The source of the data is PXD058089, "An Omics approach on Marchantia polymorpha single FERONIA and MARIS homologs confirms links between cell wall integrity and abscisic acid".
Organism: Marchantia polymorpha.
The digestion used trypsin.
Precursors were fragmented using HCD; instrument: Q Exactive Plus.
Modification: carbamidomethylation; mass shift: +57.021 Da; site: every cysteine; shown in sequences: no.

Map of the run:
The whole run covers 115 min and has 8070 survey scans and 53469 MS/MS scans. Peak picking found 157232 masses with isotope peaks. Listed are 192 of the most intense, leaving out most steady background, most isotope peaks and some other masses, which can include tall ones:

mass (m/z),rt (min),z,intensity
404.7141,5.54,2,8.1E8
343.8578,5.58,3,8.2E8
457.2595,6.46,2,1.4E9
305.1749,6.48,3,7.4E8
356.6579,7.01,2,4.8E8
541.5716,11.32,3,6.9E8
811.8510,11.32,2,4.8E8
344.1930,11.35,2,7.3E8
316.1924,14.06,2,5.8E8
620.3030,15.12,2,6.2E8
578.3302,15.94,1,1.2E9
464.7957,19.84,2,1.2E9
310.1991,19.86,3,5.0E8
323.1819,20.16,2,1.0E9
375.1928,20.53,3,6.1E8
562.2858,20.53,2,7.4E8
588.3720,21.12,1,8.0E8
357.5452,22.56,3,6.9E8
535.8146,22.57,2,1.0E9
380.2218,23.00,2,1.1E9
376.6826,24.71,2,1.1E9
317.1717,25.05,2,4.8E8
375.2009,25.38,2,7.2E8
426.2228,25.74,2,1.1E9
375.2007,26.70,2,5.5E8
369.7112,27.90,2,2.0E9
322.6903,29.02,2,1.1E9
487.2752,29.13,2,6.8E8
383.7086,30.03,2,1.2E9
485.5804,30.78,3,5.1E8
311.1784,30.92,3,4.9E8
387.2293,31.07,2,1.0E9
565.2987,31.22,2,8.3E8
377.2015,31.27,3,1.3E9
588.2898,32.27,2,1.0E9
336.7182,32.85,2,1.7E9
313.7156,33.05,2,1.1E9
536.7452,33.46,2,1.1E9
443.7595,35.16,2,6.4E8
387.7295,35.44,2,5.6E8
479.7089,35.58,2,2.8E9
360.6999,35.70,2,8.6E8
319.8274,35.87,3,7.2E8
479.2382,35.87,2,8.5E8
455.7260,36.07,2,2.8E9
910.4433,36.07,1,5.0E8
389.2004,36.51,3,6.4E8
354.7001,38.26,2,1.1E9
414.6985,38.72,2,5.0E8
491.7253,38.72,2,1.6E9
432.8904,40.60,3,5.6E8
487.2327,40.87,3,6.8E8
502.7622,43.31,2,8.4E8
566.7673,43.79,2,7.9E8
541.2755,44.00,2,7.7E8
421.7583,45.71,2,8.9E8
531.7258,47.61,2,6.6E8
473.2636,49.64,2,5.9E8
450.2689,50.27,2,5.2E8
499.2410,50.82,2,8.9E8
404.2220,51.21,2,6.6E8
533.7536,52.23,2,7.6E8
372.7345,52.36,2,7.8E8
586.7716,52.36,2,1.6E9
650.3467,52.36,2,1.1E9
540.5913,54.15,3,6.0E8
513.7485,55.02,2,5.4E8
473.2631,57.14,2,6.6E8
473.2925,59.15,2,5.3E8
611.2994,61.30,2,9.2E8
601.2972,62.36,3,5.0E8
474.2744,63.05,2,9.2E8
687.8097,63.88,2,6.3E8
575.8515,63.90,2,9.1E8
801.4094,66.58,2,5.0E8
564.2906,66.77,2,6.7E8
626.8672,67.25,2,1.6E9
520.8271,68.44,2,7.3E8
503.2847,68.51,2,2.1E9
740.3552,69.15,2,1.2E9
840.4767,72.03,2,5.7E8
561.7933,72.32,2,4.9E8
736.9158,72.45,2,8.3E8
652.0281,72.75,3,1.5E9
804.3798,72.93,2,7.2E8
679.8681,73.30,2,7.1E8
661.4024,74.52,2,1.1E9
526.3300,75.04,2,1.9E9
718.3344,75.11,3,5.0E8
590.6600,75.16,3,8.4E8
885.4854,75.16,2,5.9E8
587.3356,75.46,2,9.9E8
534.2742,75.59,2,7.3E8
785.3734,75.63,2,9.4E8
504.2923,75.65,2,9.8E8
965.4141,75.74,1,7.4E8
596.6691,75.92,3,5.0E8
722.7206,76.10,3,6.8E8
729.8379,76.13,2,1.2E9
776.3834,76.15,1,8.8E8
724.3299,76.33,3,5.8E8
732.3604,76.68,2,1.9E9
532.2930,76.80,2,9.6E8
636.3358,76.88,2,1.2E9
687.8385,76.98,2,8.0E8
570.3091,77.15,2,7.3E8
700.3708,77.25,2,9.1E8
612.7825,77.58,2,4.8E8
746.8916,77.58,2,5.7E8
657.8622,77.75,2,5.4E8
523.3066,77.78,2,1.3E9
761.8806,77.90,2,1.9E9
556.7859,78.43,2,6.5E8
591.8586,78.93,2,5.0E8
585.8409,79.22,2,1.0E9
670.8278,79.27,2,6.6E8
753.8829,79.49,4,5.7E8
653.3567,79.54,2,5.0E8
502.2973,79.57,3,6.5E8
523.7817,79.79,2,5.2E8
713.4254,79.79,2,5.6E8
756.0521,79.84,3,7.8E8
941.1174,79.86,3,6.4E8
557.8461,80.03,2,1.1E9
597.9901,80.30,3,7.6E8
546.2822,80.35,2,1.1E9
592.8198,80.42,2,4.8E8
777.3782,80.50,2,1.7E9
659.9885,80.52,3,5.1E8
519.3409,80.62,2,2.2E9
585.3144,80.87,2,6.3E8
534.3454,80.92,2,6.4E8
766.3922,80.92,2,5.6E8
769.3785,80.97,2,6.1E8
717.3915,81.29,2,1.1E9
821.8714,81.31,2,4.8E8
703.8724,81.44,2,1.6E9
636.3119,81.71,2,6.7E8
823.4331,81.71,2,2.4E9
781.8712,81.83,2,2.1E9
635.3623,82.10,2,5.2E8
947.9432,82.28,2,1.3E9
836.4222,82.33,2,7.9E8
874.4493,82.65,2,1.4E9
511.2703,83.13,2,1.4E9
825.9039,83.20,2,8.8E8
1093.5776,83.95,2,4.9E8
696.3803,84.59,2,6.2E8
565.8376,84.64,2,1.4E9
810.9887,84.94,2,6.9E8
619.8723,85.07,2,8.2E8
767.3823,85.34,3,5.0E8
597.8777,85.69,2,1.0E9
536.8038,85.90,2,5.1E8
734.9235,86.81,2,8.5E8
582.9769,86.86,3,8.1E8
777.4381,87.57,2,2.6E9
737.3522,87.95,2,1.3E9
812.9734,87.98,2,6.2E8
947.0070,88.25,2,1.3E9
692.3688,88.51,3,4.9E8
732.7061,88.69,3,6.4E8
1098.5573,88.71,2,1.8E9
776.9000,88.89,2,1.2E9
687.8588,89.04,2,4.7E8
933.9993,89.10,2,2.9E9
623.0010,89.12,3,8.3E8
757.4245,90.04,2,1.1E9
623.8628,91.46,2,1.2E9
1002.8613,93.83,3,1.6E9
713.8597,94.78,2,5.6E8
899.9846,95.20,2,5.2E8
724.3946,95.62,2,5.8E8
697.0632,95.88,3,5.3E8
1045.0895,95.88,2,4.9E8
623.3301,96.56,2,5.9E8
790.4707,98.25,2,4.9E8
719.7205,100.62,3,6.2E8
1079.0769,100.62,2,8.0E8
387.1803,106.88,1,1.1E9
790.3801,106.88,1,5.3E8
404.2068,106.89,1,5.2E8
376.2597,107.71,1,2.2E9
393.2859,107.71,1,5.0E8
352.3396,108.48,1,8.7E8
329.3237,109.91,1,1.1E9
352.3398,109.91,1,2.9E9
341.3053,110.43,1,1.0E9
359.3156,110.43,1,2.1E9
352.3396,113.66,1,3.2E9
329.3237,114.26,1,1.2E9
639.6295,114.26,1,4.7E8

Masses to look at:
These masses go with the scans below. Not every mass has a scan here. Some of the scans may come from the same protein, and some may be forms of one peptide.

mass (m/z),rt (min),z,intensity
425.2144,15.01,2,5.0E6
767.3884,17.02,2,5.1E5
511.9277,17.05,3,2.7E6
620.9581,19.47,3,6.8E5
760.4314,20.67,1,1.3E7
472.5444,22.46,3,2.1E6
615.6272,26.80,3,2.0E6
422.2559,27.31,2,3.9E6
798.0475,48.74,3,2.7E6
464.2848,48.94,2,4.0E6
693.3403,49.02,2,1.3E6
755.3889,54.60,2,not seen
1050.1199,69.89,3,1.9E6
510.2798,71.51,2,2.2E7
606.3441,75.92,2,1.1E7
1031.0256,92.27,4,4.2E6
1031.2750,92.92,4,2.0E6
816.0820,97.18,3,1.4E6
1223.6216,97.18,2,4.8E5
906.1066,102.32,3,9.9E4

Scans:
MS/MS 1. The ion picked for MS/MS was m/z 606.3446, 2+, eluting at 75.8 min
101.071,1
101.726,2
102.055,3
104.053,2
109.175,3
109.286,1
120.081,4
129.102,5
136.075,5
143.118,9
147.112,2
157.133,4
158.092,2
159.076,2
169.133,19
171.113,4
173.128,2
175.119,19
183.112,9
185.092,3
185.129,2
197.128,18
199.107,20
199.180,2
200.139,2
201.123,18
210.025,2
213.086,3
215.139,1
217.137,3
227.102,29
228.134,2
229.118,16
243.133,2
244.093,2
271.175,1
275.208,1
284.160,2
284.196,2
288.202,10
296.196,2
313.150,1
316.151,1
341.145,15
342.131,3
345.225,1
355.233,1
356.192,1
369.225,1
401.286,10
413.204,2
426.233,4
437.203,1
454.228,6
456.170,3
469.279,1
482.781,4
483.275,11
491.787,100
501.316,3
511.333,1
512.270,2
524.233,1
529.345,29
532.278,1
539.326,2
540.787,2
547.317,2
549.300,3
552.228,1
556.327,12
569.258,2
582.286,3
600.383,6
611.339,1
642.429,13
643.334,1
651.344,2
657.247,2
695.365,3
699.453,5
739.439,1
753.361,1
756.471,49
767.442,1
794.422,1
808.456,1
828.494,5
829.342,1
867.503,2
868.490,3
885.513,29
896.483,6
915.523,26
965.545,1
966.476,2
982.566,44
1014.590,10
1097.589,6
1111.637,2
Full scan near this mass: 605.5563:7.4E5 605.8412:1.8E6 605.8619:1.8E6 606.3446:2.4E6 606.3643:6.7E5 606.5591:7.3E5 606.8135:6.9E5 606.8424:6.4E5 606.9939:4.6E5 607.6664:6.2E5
Fragment matches: none made
Peptide matches: unassigned
Some peaks fit a peptide that may have been co-isolated: VPVSEVVNVIR/2 at m/z 605.86, with 175.12 -> y1 | 197.13 -> b2 | 288.20 -> y2 | 296.20 -> b3 | 501.32 -> y4 | 512.27 -> b5 | 600.38 -> y5 | 611.34 -> b6 | 699.45 -> y6 | 828.49 -> y7 | 915.52 -> y8 | 1014.59 -> y9

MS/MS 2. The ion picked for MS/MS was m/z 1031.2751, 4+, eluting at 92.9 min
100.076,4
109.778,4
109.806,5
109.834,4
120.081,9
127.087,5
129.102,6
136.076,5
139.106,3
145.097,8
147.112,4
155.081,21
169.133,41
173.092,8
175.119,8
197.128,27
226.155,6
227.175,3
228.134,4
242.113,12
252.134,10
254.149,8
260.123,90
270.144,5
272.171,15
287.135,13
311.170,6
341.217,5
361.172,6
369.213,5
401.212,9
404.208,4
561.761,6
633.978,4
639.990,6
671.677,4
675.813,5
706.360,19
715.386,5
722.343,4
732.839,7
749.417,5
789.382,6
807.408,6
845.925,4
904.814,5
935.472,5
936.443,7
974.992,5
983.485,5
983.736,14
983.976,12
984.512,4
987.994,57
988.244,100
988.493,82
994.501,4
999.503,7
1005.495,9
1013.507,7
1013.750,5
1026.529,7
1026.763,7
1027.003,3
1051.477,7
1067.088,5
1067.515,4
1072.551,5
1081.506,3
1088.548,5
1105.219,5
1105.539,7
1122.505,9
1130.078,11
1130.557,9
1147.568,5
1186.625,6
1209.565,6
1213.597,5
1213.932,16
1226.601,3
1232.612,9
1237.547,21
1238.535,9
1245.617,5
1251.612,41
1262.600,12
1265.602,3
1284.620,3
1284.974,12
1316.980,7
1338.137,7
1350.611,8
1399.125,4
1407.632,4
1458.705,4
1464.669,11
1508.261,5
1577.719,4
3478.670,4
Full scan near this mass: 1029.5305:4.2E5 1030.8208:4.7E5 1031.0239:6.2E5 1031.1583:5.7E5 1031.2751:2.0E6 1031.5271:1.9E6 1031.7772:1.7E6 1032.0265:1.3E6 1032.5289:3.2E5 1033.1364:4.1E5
Fragment matches: 988.24 -> y38++++ isotope | 988.49 -> y38++++ 2nd isotope | 987.99 -> y38++++ | 1251.61 -> y36+++ | 1237.55 -> y11 | 155.08 -> b2-H2O | 706.36 -> y6 | 1213.93 -> y34+++ isotope | 272.17 -> y2 | 1464.67 -> y13 | 252.13 -> b3-H2O | 401.21 -> y3 | 1005.50 -> y28+++ | 1232.61 -> y35+++ | 1122.51 -> y10 | 173.09 -> b2 | 175.12 -> y1 | 254.15 -> PVG internal | 145.10 -> a2 | 1350.61 -> y12 | 936.44 -> y8 | 1316.98 -> y38+++ | 1026.76 -> parent-NH3++++ | 1026.53 -> parent-H2O++++ | 1338.14 -> y24++ | 732.84 -> y13++ | 1051.48 -> y9 | 789.38 -> y14++ | 807.41 -> y7 | 311.17 -> PVGG internal | 561.76 -> y10++ | 270.14 -> b3 | 1147.57 -> b13-NH3 | 1105.22 -> y31+++ | 341.22 -> a4 | 675.81 -> y12++ | 1213.60 -> y34+++ | 369.21 -> b4 | 404.21 -> y7++ | 1067.52 -> y30+++ | 845.93 -> y15++
Peptide matches:
* ATPVGGPDILAN(+0.98)GGPKPETTNTLIDLLNLDADETPAHEPR via the M+1 peak (toss-up, 60%)
* ATPVGGPDILANGGPKPETTNTLIDLLNLDADETPAHEPR via the M+2 peak (long shot, 20%)
* ATPVGGPDILANGGPKPETTN(+0.98)TLIDLLNLDADETPAHEPR via the M+1 peak (long shot, 5%)
Source protein: AP-1 complex subunit gamma (MARPO_0130s0022, A0A2R6W898)

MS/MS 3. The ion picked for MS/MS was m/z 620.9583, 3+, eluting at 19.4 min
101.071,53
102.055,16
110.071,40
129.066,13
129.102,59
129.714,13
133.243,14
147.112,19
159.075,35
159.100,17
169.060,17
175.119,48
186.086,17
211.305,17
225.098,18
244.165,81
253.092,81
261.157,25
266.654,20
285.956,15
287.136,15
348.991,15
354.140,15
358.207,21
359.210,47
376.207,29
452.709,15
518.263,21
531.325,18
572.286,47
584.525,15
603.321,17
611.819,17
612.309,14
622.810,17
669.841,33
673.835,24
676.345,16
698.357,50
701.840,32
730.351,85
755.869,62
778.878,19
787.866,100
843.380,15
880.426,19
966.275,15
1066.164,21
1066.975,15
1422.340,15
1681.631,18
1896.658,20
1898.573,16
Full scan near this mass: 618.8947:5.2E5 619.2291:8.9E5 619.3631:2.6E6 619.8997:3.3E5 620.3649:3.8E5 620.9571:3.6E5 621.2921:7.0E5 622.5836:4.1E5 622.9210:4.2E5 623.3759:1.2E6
Fragment matches: 787.87 -> y17++ | 730.35 -> y16++ | 755.87 -> y17-CH4SO++ | 101.07 -> immonium Q | 698.36 -> y16-CH4SO++ | 175.12 -> y1 | 572.29 -> y12++ | 159.08 -> b2 | 669.84 -> y15-CH4SO++ | 701.84 -> y15++ | 186.09 -> AGG internal | 622.81 -> y13++ | 843.38 -> y18-NH3++ | 287.14 -> b3
Peptide matches:
* TGQDGGTTPRPSAAGGGAM(+15.99)R (very likely, 90%)
Source protein: DNA-repair protein Xrcc1 N-terminal domain-containing protein (Mp_5g13240, A0AAF6BHW3)

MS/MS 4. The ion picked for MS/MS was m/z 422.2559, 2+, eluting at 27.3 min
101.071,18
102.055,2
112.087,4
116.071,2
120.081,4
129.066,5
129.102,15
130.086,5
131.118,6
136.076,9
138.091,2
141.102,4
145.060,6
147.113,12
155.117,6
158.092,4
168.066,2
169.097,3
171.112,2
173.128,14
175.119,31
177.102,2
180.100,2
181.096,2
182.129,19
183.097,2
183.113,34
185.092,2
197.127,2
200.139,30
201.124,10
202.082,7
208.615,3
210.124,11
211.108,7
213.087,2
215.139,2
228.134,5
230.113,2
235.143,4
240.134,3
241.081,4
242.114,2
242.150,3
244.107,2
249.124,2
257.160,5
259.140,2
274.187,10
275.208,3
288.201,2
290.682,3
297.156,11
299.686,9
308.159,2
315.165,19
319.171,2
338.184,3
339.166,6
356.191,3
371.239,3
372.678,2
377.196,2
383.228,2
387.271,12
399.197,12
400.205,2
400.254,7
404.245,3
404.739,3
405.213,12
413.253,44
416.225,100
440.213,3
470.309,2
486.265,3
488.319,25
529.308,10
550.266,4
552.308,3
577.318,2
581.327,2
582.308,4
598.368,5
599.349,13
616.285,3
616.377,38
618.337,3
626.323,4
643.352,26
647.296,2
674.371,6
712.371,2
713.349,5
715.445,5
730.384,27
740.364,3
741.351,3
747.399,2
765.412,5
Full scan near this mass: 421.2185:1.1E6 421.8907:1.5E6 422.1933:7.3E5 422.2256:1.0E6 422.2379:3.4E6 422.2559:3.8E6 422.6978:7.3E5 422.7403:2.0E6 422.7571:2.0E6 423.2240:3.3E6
Fragment matches: 413.25 -> parent-H2O++ | 616.38 -> y5 | 175.12 -> y1 | 200.14 -> a2 | 488.32 -> y4 | 101.07 -> a1 | 599.35 -> y5-NH3 | 387.27 -> y3 | 210.12 -> b2-H2O | 274.19 -> y2 | 299.69 -> y5-H2O++ | 211.11 -> b2-NH3 | 339.17 -> b3-NH3 | 228.13 -> b2 | 598.37 -> y5-H2O | 715.45 -> y6 | 257.16 -> y2-NH3 | 158.09 -> y1-NH3 | 112.09 -> immonium R-NH3 | 338.18 -> b3-H2O | 440.21 -> b4-NH3 | 552.31 -> b5-H2O | 356.19 -> b3 | 470.31 -> y4-H2O
Peptide matches:
* QVQTLVR (near certain, 99%)
Source protein: AP-1 complex subunit gamma (MARPO_0130s0022, A0A2R6W898)
Likely also present: LSNIPGSR/2 at m/z 422.24, with 201.12 -> b2 | 315.17 -> b3 | 319.17 -> y3 | 416.23 -> y4 | 529.31 -> y5 | 643.35 -> y6 | 730.38 -> y7

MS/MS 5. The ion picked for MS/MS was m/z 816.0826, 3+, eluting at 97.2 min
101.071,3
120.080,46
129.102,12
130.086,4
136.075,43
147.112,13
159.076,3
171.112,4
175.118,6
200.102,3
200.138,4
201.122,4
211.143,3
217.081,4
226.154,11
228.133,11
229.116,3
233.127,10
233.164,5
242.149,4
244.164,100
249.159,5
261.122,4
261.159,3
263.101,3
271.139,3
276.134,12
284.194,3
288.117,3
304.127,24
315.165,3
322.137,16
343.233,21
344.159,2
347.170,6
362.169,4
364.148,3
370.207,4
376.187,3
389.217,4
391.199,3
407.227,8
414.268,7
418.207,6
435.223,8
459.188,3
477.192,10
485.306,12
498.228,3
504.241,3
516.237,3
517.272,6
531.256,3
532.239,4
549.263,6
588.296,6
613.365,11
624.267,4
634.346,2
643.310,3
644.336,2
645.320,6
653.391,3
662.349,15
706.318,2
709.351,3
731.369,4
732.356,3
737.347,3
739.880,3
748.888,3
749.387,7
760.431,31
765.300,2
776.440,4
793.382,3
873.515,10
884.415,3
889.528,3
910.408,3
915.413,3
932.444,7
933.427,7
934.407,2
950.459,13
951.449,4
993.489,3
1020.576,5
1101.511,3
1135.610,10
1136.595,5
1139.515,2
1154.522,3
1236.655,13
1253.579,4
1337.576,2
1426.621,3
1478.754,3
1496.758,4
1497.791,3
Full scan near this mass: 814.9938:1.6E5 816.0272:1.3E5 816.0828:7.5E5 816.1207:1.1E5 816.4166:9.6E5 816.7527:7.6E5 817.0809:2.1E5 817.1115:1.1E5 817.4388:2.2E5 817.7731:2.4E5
Fragment matches: 244.16 -> y2 | 120.08 -> immonium F | 136.08 -> immonium Y | 760.43 -> y7 | 304.13 -> b3-H2O | 343.23 -> y3 | 322.14 -> b3 | 662.35 -> b6 | 1236.66 -> y11 | 950.46 -> b9 | 147.11 -> y1 | 129.10 -> y1-H2O | 276.13 -> FQ internal | 485.31 -> y5 | 228.13 -> IN internal | 613.37 -> y6 | 226.15 -> y2-H2O | 873.52 -> y8 | 1135.61 -> y10 | 233.13 -> PY-CO internal | 435.22 -> b4 | 407.23 -> a4 | 749.39 -> b7 | 933.43 -> b9-NH3 | 932.44 -> b9-H2O | 414.27 -> y4 | 645.32 -> b6-NH3 | 418.21 -> FQAA internal | 549.26 -> b5 | 347.17 -> FQA internal | 1020.58 -> y9 | 233.16 -> FI-CO internal | 130.09 -> y1-NH3 | 217.08 -> TD internal | 624.27 -> PYTDF internal | 1496.76 -> y13 | 532.24 -> b5-NH3 | 370.21 -> QAAV internal | 261.12 -> PY internal | 362.17 -> PYT internal | 201.12 -> LS internal | 731.37 -> b7-H2O | 389.22 -> IFQ internal | 171.11 -> AV internal | 200.14 -> IN-CO internal | 242.15 -> AAV internal | 315.17 -> NLS internal | 748.89 -> y13++ | 159.08 -> b2 | 531.26 -> b5-H2O | 739.88 -> y13-H2O++ | 737.35 -> PYTDFI internal | 271.14 -> QAA internal | 364.15 -> TDF internal | 200.10 -> QA internal | 1478.75 -> y13-H2O | 263.10 -> DF internal | 732.36 -> b7-NH3 | 261.16 -> FI internal | 101.07 -> immonium Q | 376.19 -> DFI internal | 644.34 -> b6-H2O | 344.16 -> PYT-H2O internal
Peptide matches:
* ASYINLSSNPYTDFIFQAAVPK (near certain, 99%)
Source protein: AP-1 complex subunit gamma (MARPO_0130s0022, A0A2R6W898)

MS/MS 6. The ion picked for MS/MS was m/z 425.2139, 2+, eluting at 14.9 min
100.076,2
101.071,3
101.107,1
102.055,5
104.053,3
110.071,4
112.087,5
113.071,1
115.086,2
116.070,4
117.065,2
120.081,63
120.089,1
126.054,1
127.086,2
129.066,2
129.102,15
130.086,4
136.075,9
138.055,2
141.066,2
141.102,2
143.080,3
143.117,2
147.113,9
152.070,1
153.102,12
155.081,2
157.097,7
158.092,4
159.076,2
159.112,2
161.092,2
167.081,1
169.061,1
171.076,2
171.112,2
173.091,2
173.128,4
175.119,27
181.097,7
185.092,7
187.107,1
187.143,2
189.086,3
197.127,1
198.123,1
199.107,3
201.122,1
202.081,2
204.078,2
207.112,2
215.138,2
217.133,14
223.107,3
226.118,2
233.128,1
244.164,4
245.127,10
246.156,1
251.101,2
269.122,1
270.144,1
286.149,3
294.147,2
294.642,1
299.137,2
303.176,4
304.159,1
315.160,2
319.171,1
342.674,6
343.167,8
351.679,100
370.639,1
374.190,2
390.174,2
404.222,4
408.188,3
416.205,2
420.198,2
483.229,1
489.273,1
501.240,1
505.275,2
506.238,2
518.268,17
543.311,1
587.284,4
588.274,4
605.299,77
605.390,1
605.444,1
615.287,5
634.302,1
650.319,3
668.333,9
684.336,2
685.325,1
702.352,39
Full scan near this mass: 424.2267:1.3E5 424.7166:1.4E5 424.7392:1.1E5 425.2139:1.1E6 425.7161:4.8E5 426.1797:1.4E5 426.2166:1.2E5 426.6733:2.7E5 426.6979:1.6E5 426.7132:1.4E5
Fragment matches: 351.68 -> y6++ | 605.30 -> y5 | 120.08 -> immonium F | 702.35 -> y6 | 175.12 -> y1 | 518.27 -> y4 | 217.13 -> a2 | 245.13 -> b2 | 343.17 -> y6-NH3++ | 185.09 -> PS internal | 157.10 -> PS-CO internal | 342.67 -> y6-H2O++ | 112.09 -> immonium R-NH3 | 404.22 -> y3 | 158.09 -> y1-NH3 | 587.28 -> y5-H2O | 588.27 -> y5-NH3 | 303.18 -> y2 | 286.15 -> y2-NH3 | 101.07 -> immonium Q | 202.08 -> SN internal | 294.15 -> y5-H2O++ | 684.34 -> y6-H2O | 416.21 -> parent-H2O++ | 299.14 -> PSN internal | 685.33 -> y6-NH3 | 501.24 -> y4-NH3 | 167.08 -> PS-H2O internal | 294.64 -> y5-NH3++
Peptide matches:
* FPSNTQR (near certain, 99%)
Source protein: AP-1 complex subunit gamma (MARPO_0130s0022, A0A2R6W898)

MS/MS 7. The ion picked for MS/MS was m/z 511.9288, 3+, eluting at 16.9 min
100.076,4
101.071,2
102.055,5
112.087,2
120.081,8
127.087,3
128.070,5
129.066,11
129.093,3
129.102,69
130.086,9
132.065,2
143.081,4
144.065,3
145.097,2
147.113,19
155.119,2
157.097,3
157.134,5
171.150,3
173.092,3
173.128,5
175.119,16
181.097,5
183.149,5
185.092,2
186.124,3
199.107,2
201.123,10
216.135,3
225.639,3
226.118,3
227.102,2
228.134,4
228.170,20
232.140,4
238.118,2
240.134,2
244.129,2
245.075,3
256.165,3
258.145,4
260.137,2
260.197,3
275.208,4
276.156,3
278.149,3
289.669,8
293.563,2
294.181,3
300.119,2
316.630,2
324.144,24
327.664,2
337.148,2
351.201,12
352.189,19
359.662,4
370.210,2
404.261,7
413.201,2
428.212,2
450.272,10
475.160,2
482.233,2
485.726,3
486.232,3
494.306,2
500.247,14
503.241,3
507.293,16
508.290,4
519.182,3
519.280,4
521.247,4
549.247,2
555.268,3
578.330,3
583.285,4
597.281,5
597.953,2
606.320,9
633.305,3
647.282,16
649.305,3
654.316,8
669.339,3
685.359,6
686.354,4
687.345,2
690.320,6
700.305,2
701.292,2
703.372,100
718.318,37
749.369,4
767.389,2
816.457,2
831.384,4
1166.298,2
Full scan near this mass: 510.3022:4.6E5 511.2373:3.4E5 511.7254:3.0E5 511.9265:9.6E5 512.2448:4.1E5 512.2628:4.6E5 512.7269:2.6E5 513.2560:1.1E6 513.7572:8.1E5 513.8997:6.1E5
Fragment matches: 703.37 -> y6 | 718.32 -> b8 | 324.14 -> b7++ | 352.19 -> y6++ | 647.28 -> b7 | 175.12 -> y1 | 500.25 -> b6 | 606.32 -> y5 | 654.32 -> b8-CH4SO | 404.26 -> y3 | 690.32 -> a8 | 685.36 -> y6-H2O | 359.66 -> b8++ | 583.29 -> b7-CH4SO | 700.31 -> b8-H2O | 767.39 -> parent++ | 300.12 -> PSD internal | 112.09 -> immonium R-NH3 | 816.46 -> y7 | 482.23 -> b6-H2O | 701.29 -> b8-NH3 | 413.20 -> LPSD internal
Peptide matches:
* KADGAGM(+15.99)ALPSDTKR (very likely, 90%)
* KDAGAGM(+15.99)ALPSDTKR (long shot, 10%)
Source protein: AP-1 complex subunit gamma (MARPO_0130s0022, A0A2R6W898)

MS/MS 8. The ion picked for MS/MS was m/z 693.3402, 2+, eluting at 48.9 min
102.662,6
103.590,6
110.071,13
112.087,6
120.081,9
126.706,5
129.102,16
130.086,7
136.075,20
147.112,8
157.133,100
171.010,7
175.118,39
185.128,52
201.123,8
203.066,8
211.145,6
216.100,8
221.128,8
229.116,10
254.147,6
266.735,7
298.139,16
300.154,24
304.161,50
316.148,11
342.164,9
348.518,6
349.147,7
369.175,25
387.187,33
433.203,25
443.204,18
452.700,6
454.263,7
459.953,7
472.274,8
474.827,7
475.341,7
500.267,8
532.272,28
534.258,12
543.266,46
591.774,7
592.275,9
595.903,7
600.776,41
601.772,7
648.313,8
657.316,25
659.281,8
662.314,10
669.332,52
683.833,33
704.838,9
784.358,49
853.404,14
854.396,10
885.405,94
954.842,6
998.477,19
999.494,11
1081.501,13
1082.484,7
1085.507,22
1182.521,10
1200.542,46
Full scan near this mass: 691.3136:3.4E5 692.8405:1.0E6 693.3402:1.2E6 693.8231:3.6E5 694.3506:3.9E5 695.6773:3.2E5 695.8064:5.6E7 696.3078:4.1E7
Fragment matches: 157.13 -> a2 | 885.41 -> y7 | 669.33 -> y5 | 185.13 -> b2 | 304.16 -> y2 | 784.36 -> y6 | 1200.54 -> y10 | 543.27 -> y9++ | 600.78 -> y10++ | 175.12 -> y1 | 683.83 -> parent-H2O++ | 387.19 -> b4 | 532.27 -> y4 | 657.32 -> y11++ | 369.18 -> b4-H2O | 433.20 -> y3 | 300.15 -> b3 | 1085.51 -> y9 | 998.48 -> y8 | 443.20 -> y7++ | 298.14 -> LDS-H2O internal | 853.40 -> b8 | 1081.50 -> b10 | 110.07 -> immonium H | 534.26 -> y9-H2O++ | 316.15 -> LDS internal | 1182.52 -> y10-H2O | 229.12 -> LD internal | 592.28 -> y10-H2O++ isotope | 201.12 -> SL internal | 648.31 -> y11-H2O++ | 203.07 -> DS internal | 472.27 -> a5 | 500.27 -> b5 | 591.77 -> y10-H2O++ | 112.09 -> immonium R-NH3
Peptide matches:
* ALDSLTDHVEER via the M+1 peak (near certain, 99%)
Source protein: Nascent polypeptide-associated complex subunit alpha-like UBA domain-containing protein (AXG93_704s1020, A0A176VHI7)

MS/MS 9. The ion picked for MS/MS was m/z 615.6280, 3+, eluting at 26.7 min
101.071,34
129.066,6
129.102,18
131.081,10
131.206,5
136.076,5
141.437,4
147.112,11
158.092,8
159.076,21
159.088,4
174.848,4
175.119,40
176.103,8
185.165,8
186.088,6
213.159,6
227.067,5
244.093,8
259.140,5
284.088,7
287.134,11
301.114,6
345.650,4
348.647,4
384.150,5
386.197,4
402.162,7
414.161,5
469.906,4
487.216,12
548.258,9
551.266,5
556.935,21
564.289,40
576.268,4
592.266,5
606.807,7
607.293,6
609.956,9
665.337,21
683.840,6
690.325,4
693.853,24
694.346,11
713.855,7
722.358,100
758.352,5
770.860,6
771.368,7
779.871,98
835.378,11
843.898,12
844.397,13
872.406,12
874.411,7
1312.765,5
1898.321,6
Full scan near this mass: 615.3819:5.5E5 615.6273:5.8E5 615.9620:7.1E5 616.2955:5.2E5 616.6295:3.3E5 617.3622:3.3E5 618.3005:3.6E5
Against scan 3, the neutral mass is about 15.99 Da lighter. The peaks in common include that scan's b2, b3 and y1. Moved by the same mass, divided by the ion's charge: that scan's y12++ to 564.29, y15++ to 693.85, y16++ to 722.36, y17++ to 779.87.
Fragment matches: 722.36 -> y16++ | 779.87 -> y17++ | 564.29 -> y12++ | 175.12 -> y1 | 101.07 -> immonium Q | 693.85 -> y15++ | 665.34 -> y14++ | 159.08 -> b2 | 844.40 -> y18++ isotope | 843.90 -> y18++ | 872.41 -> y19++ | 835.38 -> y18-NH3++ | 287.13 -> b3 | 131.08 -> a2 | 548.26 -> y6 | 609.96 -> parent-NH3+++ | 244.09 -> QD internal | 158.09 -> y1-NH3 | 402.16 -> b4 | 874.41 -> y10 | 771.37 -> y17-H2O++ isotope | 129.07 -> AG internal | 186.09 -> GQ internal | 770.86 -> y17-H2O++ | 301.11 -> GQD internal | 259.14 -> a3 | 384.15 -> b4-H2O | 690.33 -> y8
Peptide matches:
* TGQDGGTTPRPSAAGGGAMR (near certain, 99%)
Source protein: DNA-repair protein Xrcc1 N-terminal domain-containing protein (Mp_5g13240, A0AAF6BHW3)

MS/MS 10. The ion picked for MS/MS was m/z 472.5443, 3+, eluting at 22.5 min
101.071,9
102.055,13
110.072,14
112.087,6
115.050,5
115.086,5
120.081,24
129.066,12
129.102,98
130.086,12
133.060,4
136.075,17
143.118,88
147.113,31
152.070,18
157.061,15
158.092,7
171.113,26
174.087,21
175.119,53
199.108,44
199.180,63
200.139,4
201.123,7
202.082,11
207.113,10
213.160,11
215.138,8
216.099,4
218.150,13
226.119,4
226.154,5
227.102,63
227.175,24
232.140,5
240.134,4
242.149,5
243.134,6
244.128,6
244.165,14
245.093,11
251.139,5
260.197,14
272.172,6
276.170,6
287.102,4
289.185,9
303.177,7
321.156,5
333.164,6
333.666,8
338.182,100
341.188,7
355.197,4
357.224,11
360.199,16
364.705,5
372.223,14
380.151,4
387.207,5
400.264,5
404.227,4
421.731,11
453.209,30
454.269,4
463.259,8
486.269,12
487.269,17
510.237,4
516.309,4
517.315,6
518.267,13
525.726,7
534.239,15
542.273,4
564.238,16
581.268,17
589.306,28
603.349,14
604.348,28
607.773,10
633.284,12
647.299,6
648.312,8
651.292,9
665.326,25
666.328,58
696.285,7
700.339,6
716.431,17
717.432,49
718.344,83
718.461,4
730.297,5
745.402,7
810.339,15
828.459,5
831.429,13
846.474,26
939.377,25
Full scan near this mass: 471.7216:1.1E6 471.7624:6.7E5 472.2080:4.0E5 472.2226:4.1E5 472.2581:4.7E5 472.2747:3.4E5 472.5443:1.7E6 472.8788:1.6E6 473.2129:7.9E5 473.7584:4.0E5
Fragment matches: 338.18 -> y2 | 175.12 -> y1 | 453.21 -> y3 | 939.38 -> y7 | 120.08 -> immonium F | 174.09 -> a2 | 581.27 -> y4 | 136.08 -> immonium Y | 564.24 -> y4-NH3 | 534.24 -> y8++ | 810.34 -> y6 | 102.06 -> immonium E | 202.08 -> b2 | 607.77 -> y9++ | 101.07 -> immonium Q | 651.29 -> y10++ | 525.73 -> y8-NH3++ | 158.09 -> y1-NH3 | 696.29 -> y5 | 112.09 -> immonium R-NH3 | 321.16 -> a3
Peptide matches:
* NSFKENDQDYR (near certain, 99%)
Source protein: AP-1 complex subunit gamma (MARPO_0130s0022, A0A2R6W898)

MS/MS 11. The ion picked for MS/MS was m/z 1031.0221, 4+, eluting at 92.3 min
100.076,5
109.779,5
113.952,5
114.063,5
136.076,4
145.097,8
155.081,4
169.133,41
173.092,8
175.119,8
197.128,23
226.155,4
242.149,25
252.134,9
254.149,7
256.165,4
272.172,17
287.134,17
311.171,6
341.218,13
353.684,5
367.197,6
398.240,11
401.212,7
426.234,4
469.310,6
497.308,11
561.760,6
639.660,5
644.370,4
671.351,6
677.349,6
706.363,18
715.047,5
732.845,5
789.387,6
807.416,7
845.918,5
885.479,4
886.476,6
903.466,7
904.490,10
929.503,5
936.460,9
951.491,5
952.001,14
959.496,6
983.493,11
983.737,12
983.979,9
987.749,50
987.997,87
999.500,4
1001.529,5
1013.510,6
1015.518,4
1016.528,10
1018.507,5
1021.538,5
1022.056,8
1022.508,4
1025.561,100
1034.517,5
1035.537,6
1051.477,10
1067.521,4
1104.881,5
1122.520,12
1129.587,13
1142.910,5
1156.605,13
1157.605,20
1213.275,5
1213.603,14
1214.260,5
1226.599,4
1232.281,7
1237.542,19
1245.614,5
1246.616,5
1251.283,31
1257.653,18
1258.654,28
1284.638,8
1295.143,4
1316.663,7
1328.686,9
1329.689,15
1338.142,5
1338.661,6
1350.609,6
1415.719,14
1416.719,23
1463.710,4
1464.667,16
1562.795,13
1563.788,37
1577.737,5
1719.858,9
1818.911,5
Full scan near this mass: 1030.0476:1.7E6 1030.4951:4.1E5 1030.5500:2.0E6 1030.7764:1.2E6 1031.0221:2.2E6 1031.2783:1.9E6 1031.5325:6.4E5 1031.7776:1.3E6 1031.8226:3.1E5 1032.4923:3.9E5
Fragment matches: 988.00 -> y38++++ | 242.15 -> a3 | 1237.54 -> y11 | 706.36 -> y6 | 272.17 -> y2 | 1464.67 -> y13 | 1213.60 -> y34+++ | 341.22 -> LLN internal | 1122.52 -> y10 | 398.24 -> a5 | 1016.53 -> y18++ | 1051.48 -> y9 | 252.13 -> b3-H2O | 936.46 -> y8 | 173.09 -> b2 | 1284.64 -> y37+++ | 145.10 -> a2 | 175.12 -> y1 | 807.42 -> y7 | 401.21 -> y3 | 254.15 -> PVG internal | 561.76 -> y10++ | 1350.61 -> y12 | 789.39 -> y14++ | 311.17 -> PVGG internal | 1142.91 -> y32+++ | 1338.14 -> y24++ | 1577.74 -> y14 | 353.68 -> y6++ | 845.92 -> y15++ | 732.85 -> y13++ | 1067.52 -> y30+++ | 155.08 -> b2-H2O | 426.23 -> b5
Peptide matches:
* ATPVGGPDILAN(+0.98)GGPKPETTNTLIDLLNLDADETPAHEPR (likely, 75%)
* ATPVGGPDILANGGPKPETTN(+0.98)TLIDLLNLDADETPAHEPR (long shot, 15%)
Source protein: AP-1 complex subunit gamma (MARPO_0130s0022, A0A2R6W898)

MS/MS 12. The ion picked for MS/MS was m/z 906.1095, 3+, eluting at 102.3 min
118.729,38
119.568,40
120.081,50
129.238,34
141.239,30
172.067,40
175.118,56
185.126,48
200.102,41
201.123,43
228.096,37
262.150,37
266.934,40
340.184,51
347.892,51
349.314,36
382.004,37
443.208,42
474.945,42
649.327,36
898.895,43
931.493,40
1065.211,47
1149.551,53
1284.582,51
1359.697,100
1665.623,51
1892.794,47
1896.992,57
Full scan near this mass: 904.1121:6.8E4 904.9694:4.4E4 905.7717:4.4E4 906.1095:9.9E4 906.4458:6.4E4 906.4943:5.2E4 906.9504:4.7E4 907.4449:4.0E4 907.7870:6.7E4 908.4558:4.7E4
Fragment matches: none made
Peptide matches: none found

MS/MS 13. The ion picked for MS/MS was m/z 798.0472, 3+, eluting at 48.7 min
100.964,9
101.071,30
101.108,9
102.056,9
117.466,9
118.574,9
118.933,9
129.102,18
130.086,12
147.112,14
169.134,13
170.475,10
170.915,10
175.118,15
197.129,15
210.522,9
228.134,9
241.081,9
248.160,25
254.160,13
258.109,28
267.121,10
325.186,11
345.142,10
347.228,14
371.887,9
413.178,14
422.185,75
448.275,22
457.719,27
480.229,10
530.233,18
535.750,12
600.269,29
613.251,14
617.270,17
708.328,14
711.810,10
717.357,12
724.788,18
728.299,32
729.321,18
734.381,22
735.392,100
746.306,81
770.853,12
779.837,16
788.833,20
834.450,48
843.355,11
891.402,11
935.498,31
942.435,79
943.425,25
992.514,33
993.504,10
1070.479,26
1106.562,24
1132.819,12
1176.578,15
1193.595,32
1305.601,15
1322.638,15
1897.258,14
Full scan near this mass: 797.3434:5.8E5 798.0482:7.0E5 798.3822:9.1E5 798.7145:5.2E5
Fragment matches: 735.39 -> y7 | 746.31 -> b7 | 942.44 -> b9 | 422.19 -> b8++ | 834.45 -> y8 | 992.51 -> y10 | 1193.60 -> y12 | 728.30 -> b7-H2O | 935.50 -> y9 | 101.07 -> immonium Q | 600.27 -> b11++ | 258.11 -> QE internal | 1070.48 -> b10 | 248.16 -> y2 | 1106.56 -> y11 | 448.28 -> y4 | 530.23 -> b5 | 129.10 -> y1-H2O | 729.32 -> b14++ | 617.27 -> b6 | 779.84 -> b15++ | 1305.60 -> y13-NH3 | 1322.64 -> y13 | 197.13 -> PV internal | 1176.58 -> y12-NH3 | 413.18 -> b8-H2O++ | 147.11 -> y1 | 347.23 -> y3 | 169.13 -> PV-CO internal | 130.09 -> y1-NH3 | 535.75 -> b10++ | 325.19 -> PVQ internal | 843.36 -> b8 | 345.14 -> QES internal | 228.13 -> VQ internal | 101.11 -> immonium K | 102.06 -> immonium E
Peptide matches:
* SSFHASEPVQESNGTVGTETVTK (near certain, 99%)
Source protein: DNA-repair protein Xrcc1 N-terminal domain-containing protein (Mp_5g13240, A0AAF6BHW3)

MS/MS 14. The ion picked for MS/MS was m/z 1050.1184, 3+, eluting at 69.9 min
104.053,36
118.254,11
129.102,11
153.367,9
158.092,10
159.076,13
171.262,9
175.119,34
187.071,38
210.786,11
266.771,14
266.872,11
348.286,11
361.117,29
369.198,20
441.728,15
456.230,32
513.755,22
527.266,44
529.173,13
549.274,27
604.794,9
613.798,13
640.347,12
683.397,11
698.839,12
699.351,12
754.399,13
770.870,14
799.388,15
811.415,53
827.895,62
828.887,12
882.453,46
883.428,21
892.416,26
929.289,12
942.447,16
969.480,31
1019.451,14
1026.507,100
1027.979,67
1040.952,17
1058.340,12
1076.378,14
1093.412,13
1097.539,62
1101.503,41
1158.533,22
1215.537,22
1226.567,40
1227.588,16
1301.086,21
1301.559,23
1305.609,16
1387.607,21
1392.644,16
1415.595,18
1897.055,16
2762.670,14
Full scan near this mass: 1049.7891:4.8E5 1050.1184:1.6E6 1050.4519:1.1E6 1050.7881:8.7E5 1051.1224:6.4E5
Fragment matches: 1026.51 -> y11 | 1027.98 -> y23++ | 827.90 -> y19++ | 1097.54 -> y12 | 811.42 -> y8 | 882.45 -> y9 | 527.27 -> y5 | 1101.50 -> y24++ | 1226.57 -> y13 | 187.07 -> b2 | 104.05 -> immonium M | 175.12 -> y1 | 456.23 -> y4 | 969.48 -> y10 | 361.12 -> MGGD internal | 549.27 -> y12++ | 892.42 -> y20++ | 513.76 -> y11++ | 1215.54 -> y26++ | 1158.53 -> y25++ | 1301.09 -> y28++ | 369.20 -> y3 | 1415.60 -> y31++ | 441.73 -> y9++ | 799.39 -> y18++ | 770.87 -> y17++ | 1076.38 -> b11-NH3 | 1019.45 -> y23-NH3++ | 529.17 -> b6-H2O | 1093.41 -> b11 | 754.40 -> y7 | 613.80 -> y13++ | 159.08 -> a2 | 698.84 -> y15++ | 640.35 -> y6 | 929.29 -> b10-NH3 | 158.09 -> y1-NH3 | 604.79 -> y13-H2O++
Peptide matches:
* GEMGGDGNNNFGDVEGGGSGLEAGSAGNLASGHR via the M+1 peak (near certain, 98%)
Source protein: DNA-repair protein Xrcc1 N-terminal domain-containing protein (Mp_5g13240, A0AAF6BHW3)

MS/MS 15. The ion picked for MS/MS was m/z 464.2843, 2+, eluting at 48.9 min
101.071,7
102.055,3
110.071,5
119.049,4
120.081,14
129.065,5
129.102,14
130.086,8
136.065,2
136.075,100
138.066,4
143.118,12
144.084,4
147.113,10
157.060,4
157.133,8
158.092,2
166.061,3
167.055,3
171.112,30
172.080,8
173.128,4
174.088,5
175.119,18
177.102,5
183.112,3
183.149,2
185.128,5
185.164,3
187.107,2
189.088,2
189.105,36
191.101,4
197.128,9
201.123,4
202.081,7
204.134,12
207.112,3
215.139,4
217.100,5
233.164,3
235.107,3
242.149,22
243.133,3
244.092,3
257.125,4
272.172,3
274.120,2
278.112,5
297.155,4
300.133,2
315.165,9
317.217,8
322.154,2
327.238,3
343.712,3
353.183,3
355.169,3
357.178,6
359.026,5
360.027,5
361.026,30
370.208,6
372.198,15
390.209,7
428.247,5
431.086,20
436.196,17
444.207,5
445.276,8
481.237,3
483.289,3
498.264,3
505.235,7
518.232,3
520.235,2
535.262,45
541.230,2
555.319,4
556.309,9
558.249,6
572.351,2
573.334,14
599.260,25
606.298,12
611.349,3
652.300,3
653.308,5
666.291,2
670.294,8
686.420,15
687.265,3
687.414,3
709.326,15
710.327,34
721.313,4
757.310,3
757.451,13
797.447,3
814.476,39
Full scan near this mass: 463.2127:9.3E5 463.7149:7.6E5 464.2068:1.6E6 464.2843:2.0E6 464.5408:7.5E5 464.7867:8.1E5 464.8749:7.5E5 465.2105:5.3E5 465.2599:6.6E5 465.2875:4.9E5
Fragment matches: 814.48 -> y8 | 171.11 -> b2 | 242.15 -> b3 | 686.42 -> y6 | 129.10 -> y1-H2O | 573.33 -> y5 | 757.45 -> y7 | 143.12 -> a2 | 204.13 -> y2 | 147.11 -> y1 | 556.31 -> y5-NH3 | 130.09 -> y1-NH3 | 317.22 -> y3 | 445.28 -> y4 | 101.07 -> immonium Q | 370.21 -> LQQ internal | 428.25 -> y4-NH3 | 611.35 -> b6 | 343.71 -> y6++ | 797.45 -> y8-NH3 | 483.29 -> b5 | 187.11 -> y2-NH3
Peptide matches:
* LGALQQLGK (near certain, 99%)
Source protein: DNA-repair protein Xrcc1 N-terminal domain-containing protein (Mp_5g13240, A0AAF6BHW3)
Likely also present: NSLENYAYNM(+15.99)R/3 at m/z 464.21, with 175.12 -> y1 | 202.08 -> b2 | 315.17 -> b3 | 322.15 -> y2 | 436.20 -> y3 | 444.21 -> b4 | 558.25 -> b5 | 599.26 -> y4 | 670.29 -> y5 | 721.31 -> b6

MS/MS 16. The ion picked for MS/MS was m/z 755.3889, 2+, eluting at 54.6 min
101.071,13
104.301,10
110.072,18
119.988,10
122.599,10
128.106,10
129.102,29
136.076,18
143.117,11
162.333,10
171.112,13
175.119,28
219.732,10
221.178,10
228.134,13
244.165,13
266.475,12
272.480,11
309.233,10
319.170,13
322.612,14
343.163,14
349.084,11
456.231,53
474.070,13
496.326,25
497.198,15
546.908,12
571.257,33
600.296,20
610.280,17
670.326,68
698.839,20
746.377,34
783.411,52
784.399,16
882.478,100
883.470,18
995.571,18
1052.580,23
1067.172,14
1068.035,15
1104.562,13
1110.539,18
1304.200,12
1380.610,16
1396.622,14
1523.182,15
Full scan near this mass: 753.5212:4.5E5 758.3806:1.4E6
Fragment matches: 882.48 -> y8 | 670.33 -> y6 | 456.23 -> y4 | 783.41 -> y7 | 746.38 -> parent-H2O++ | 571.26 -> y5 | 175.12 -> y1 | 1052.58 -> y10 | 698.84 -> y14++ | 995.57 -> y9 | 110.07 -> immonium H | 610.28 -> b7-H2O | 497.20 -> b6-H2O | 343.16 -> b4 | 171.11 -> b2 | 319.17 -> y3 | 143.12 -> a2
Peptide matches:
* LGDGDGIVIVDHGSR (near certain, 99%)
Source protein: Sirohydrochlorin ferrochelatase, chloroplastic (AXG93_4620s1880, A0A176VYA5)

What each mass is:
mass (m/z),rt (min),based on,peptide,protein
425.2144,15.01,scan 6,FPSNTQR,AP-1 complex subunit gamma (A0A2R6W898)
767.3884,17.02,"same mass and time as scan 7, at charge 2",KADGAGM(+15.99)ALPSDTKR,AP-1 complex subunit gamma (A0A2R6W898)
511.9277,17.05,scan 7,KADGAGM(+15.99)ALPSDTKR,AP-1 complex subunit gamma (A0A2R6W898)
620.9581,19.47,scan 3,TGQDGGTTPRPSAAGGGAM(+15.99)R,DNA-repair protein Xrcc1 N-terminal domain-containing protein (A0AAF6BHW3)
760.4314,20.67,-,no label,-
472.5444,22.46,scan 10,NSFKENDQDYR,AP-1 complex subunit gamma (A0A2R6W898)
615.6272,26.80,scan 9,TGQDGGTTPRPSAAGGGAMR,DNA-repair protein Xrcc1 N-terminal domain-containing protein (A0AAF6BHW3)
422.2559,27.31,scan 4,QVQTLVR,AP-1 complex subunit gamma (A0A2R6W898)
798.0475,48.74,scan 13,SSFHASEPVQESNGTVGTETVTK,DNA-repair protein Xrcc1 N-terminal domain-containing protein (A0AAF6BHW3)
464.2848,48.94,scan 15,LGALQQLGK,DNA-repair protein Xrcc1 N-terminal domain-containing protein (A0AAF6BHW3)
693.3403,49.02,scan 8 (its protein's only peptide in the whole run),ALDSLTDHVEER via the M+1 peak,Nascent polypeptide-associated complex subunit alpha-like UBA domain-containing protein (A0A176VHI7) (rests on one peptide)
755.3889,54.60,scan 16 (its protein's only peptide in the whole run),LGDGDGIVIVDHGSR,"Sirohydrochlorin ferrochelatase, chloroplastic (A0A176VYA5) (rests on one peptide)"
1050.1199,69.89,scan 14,GEMGGDGNNNFGDVEGGGSGLEAGSAGNLASGHR via the M+1 peak,DNA-repair protein Xrcc1 N-terminal domain-containing protein (A0AAF6BHW3)
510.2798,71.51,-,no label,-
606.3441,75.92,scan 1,no label,-
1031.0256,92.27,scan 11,ATPVGGPDILAN(+0.98)GGPKPETTNTLIDLLNLDADETPAHEPR (site uncertain),AP-1 complex subunit gamma (A0A2R6W898)
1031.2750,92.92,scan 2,ATPVGGPDILAN(+0.98)GGPKPETTNTLIDLLNLDADETPAHEPR via the M+1 peak (uncertain),AP-1 complex subunit gamma (A0A2R6W898)
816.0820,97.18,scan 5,ASYINLSSNPYTDFIFQAAVPK,AP-1 complex subunit gamma (A0A2R6W898)
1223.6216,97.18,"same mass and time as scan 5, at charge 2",ASYINLSSNPYTDFIFQAAVPK,AP-1 complex subunit gamma (A0A2R6W898)
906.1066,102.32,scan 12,no label,-

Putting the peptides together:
- Scans 2, 4, 5, 6, 7, 10 and 11: 6 peptides of AP-1 complex subunit gamma (MARPO_0130s0022, A0A2R6W898). These scans cover residues 34-44, 213-219, 537-543, 596-650 and 824-845 of its 911 residues.
- Scans 3, 9, 13, 14 and 15: 4 peptides of DNA-repair protein Xrcc1 N-terminal domain-containing protein (Mp_5g13240, A0AAF6BHW3). These scans cover residues 653-675, 1697-1705, 2115-2134 and 2192-2225 of its 2257 residues.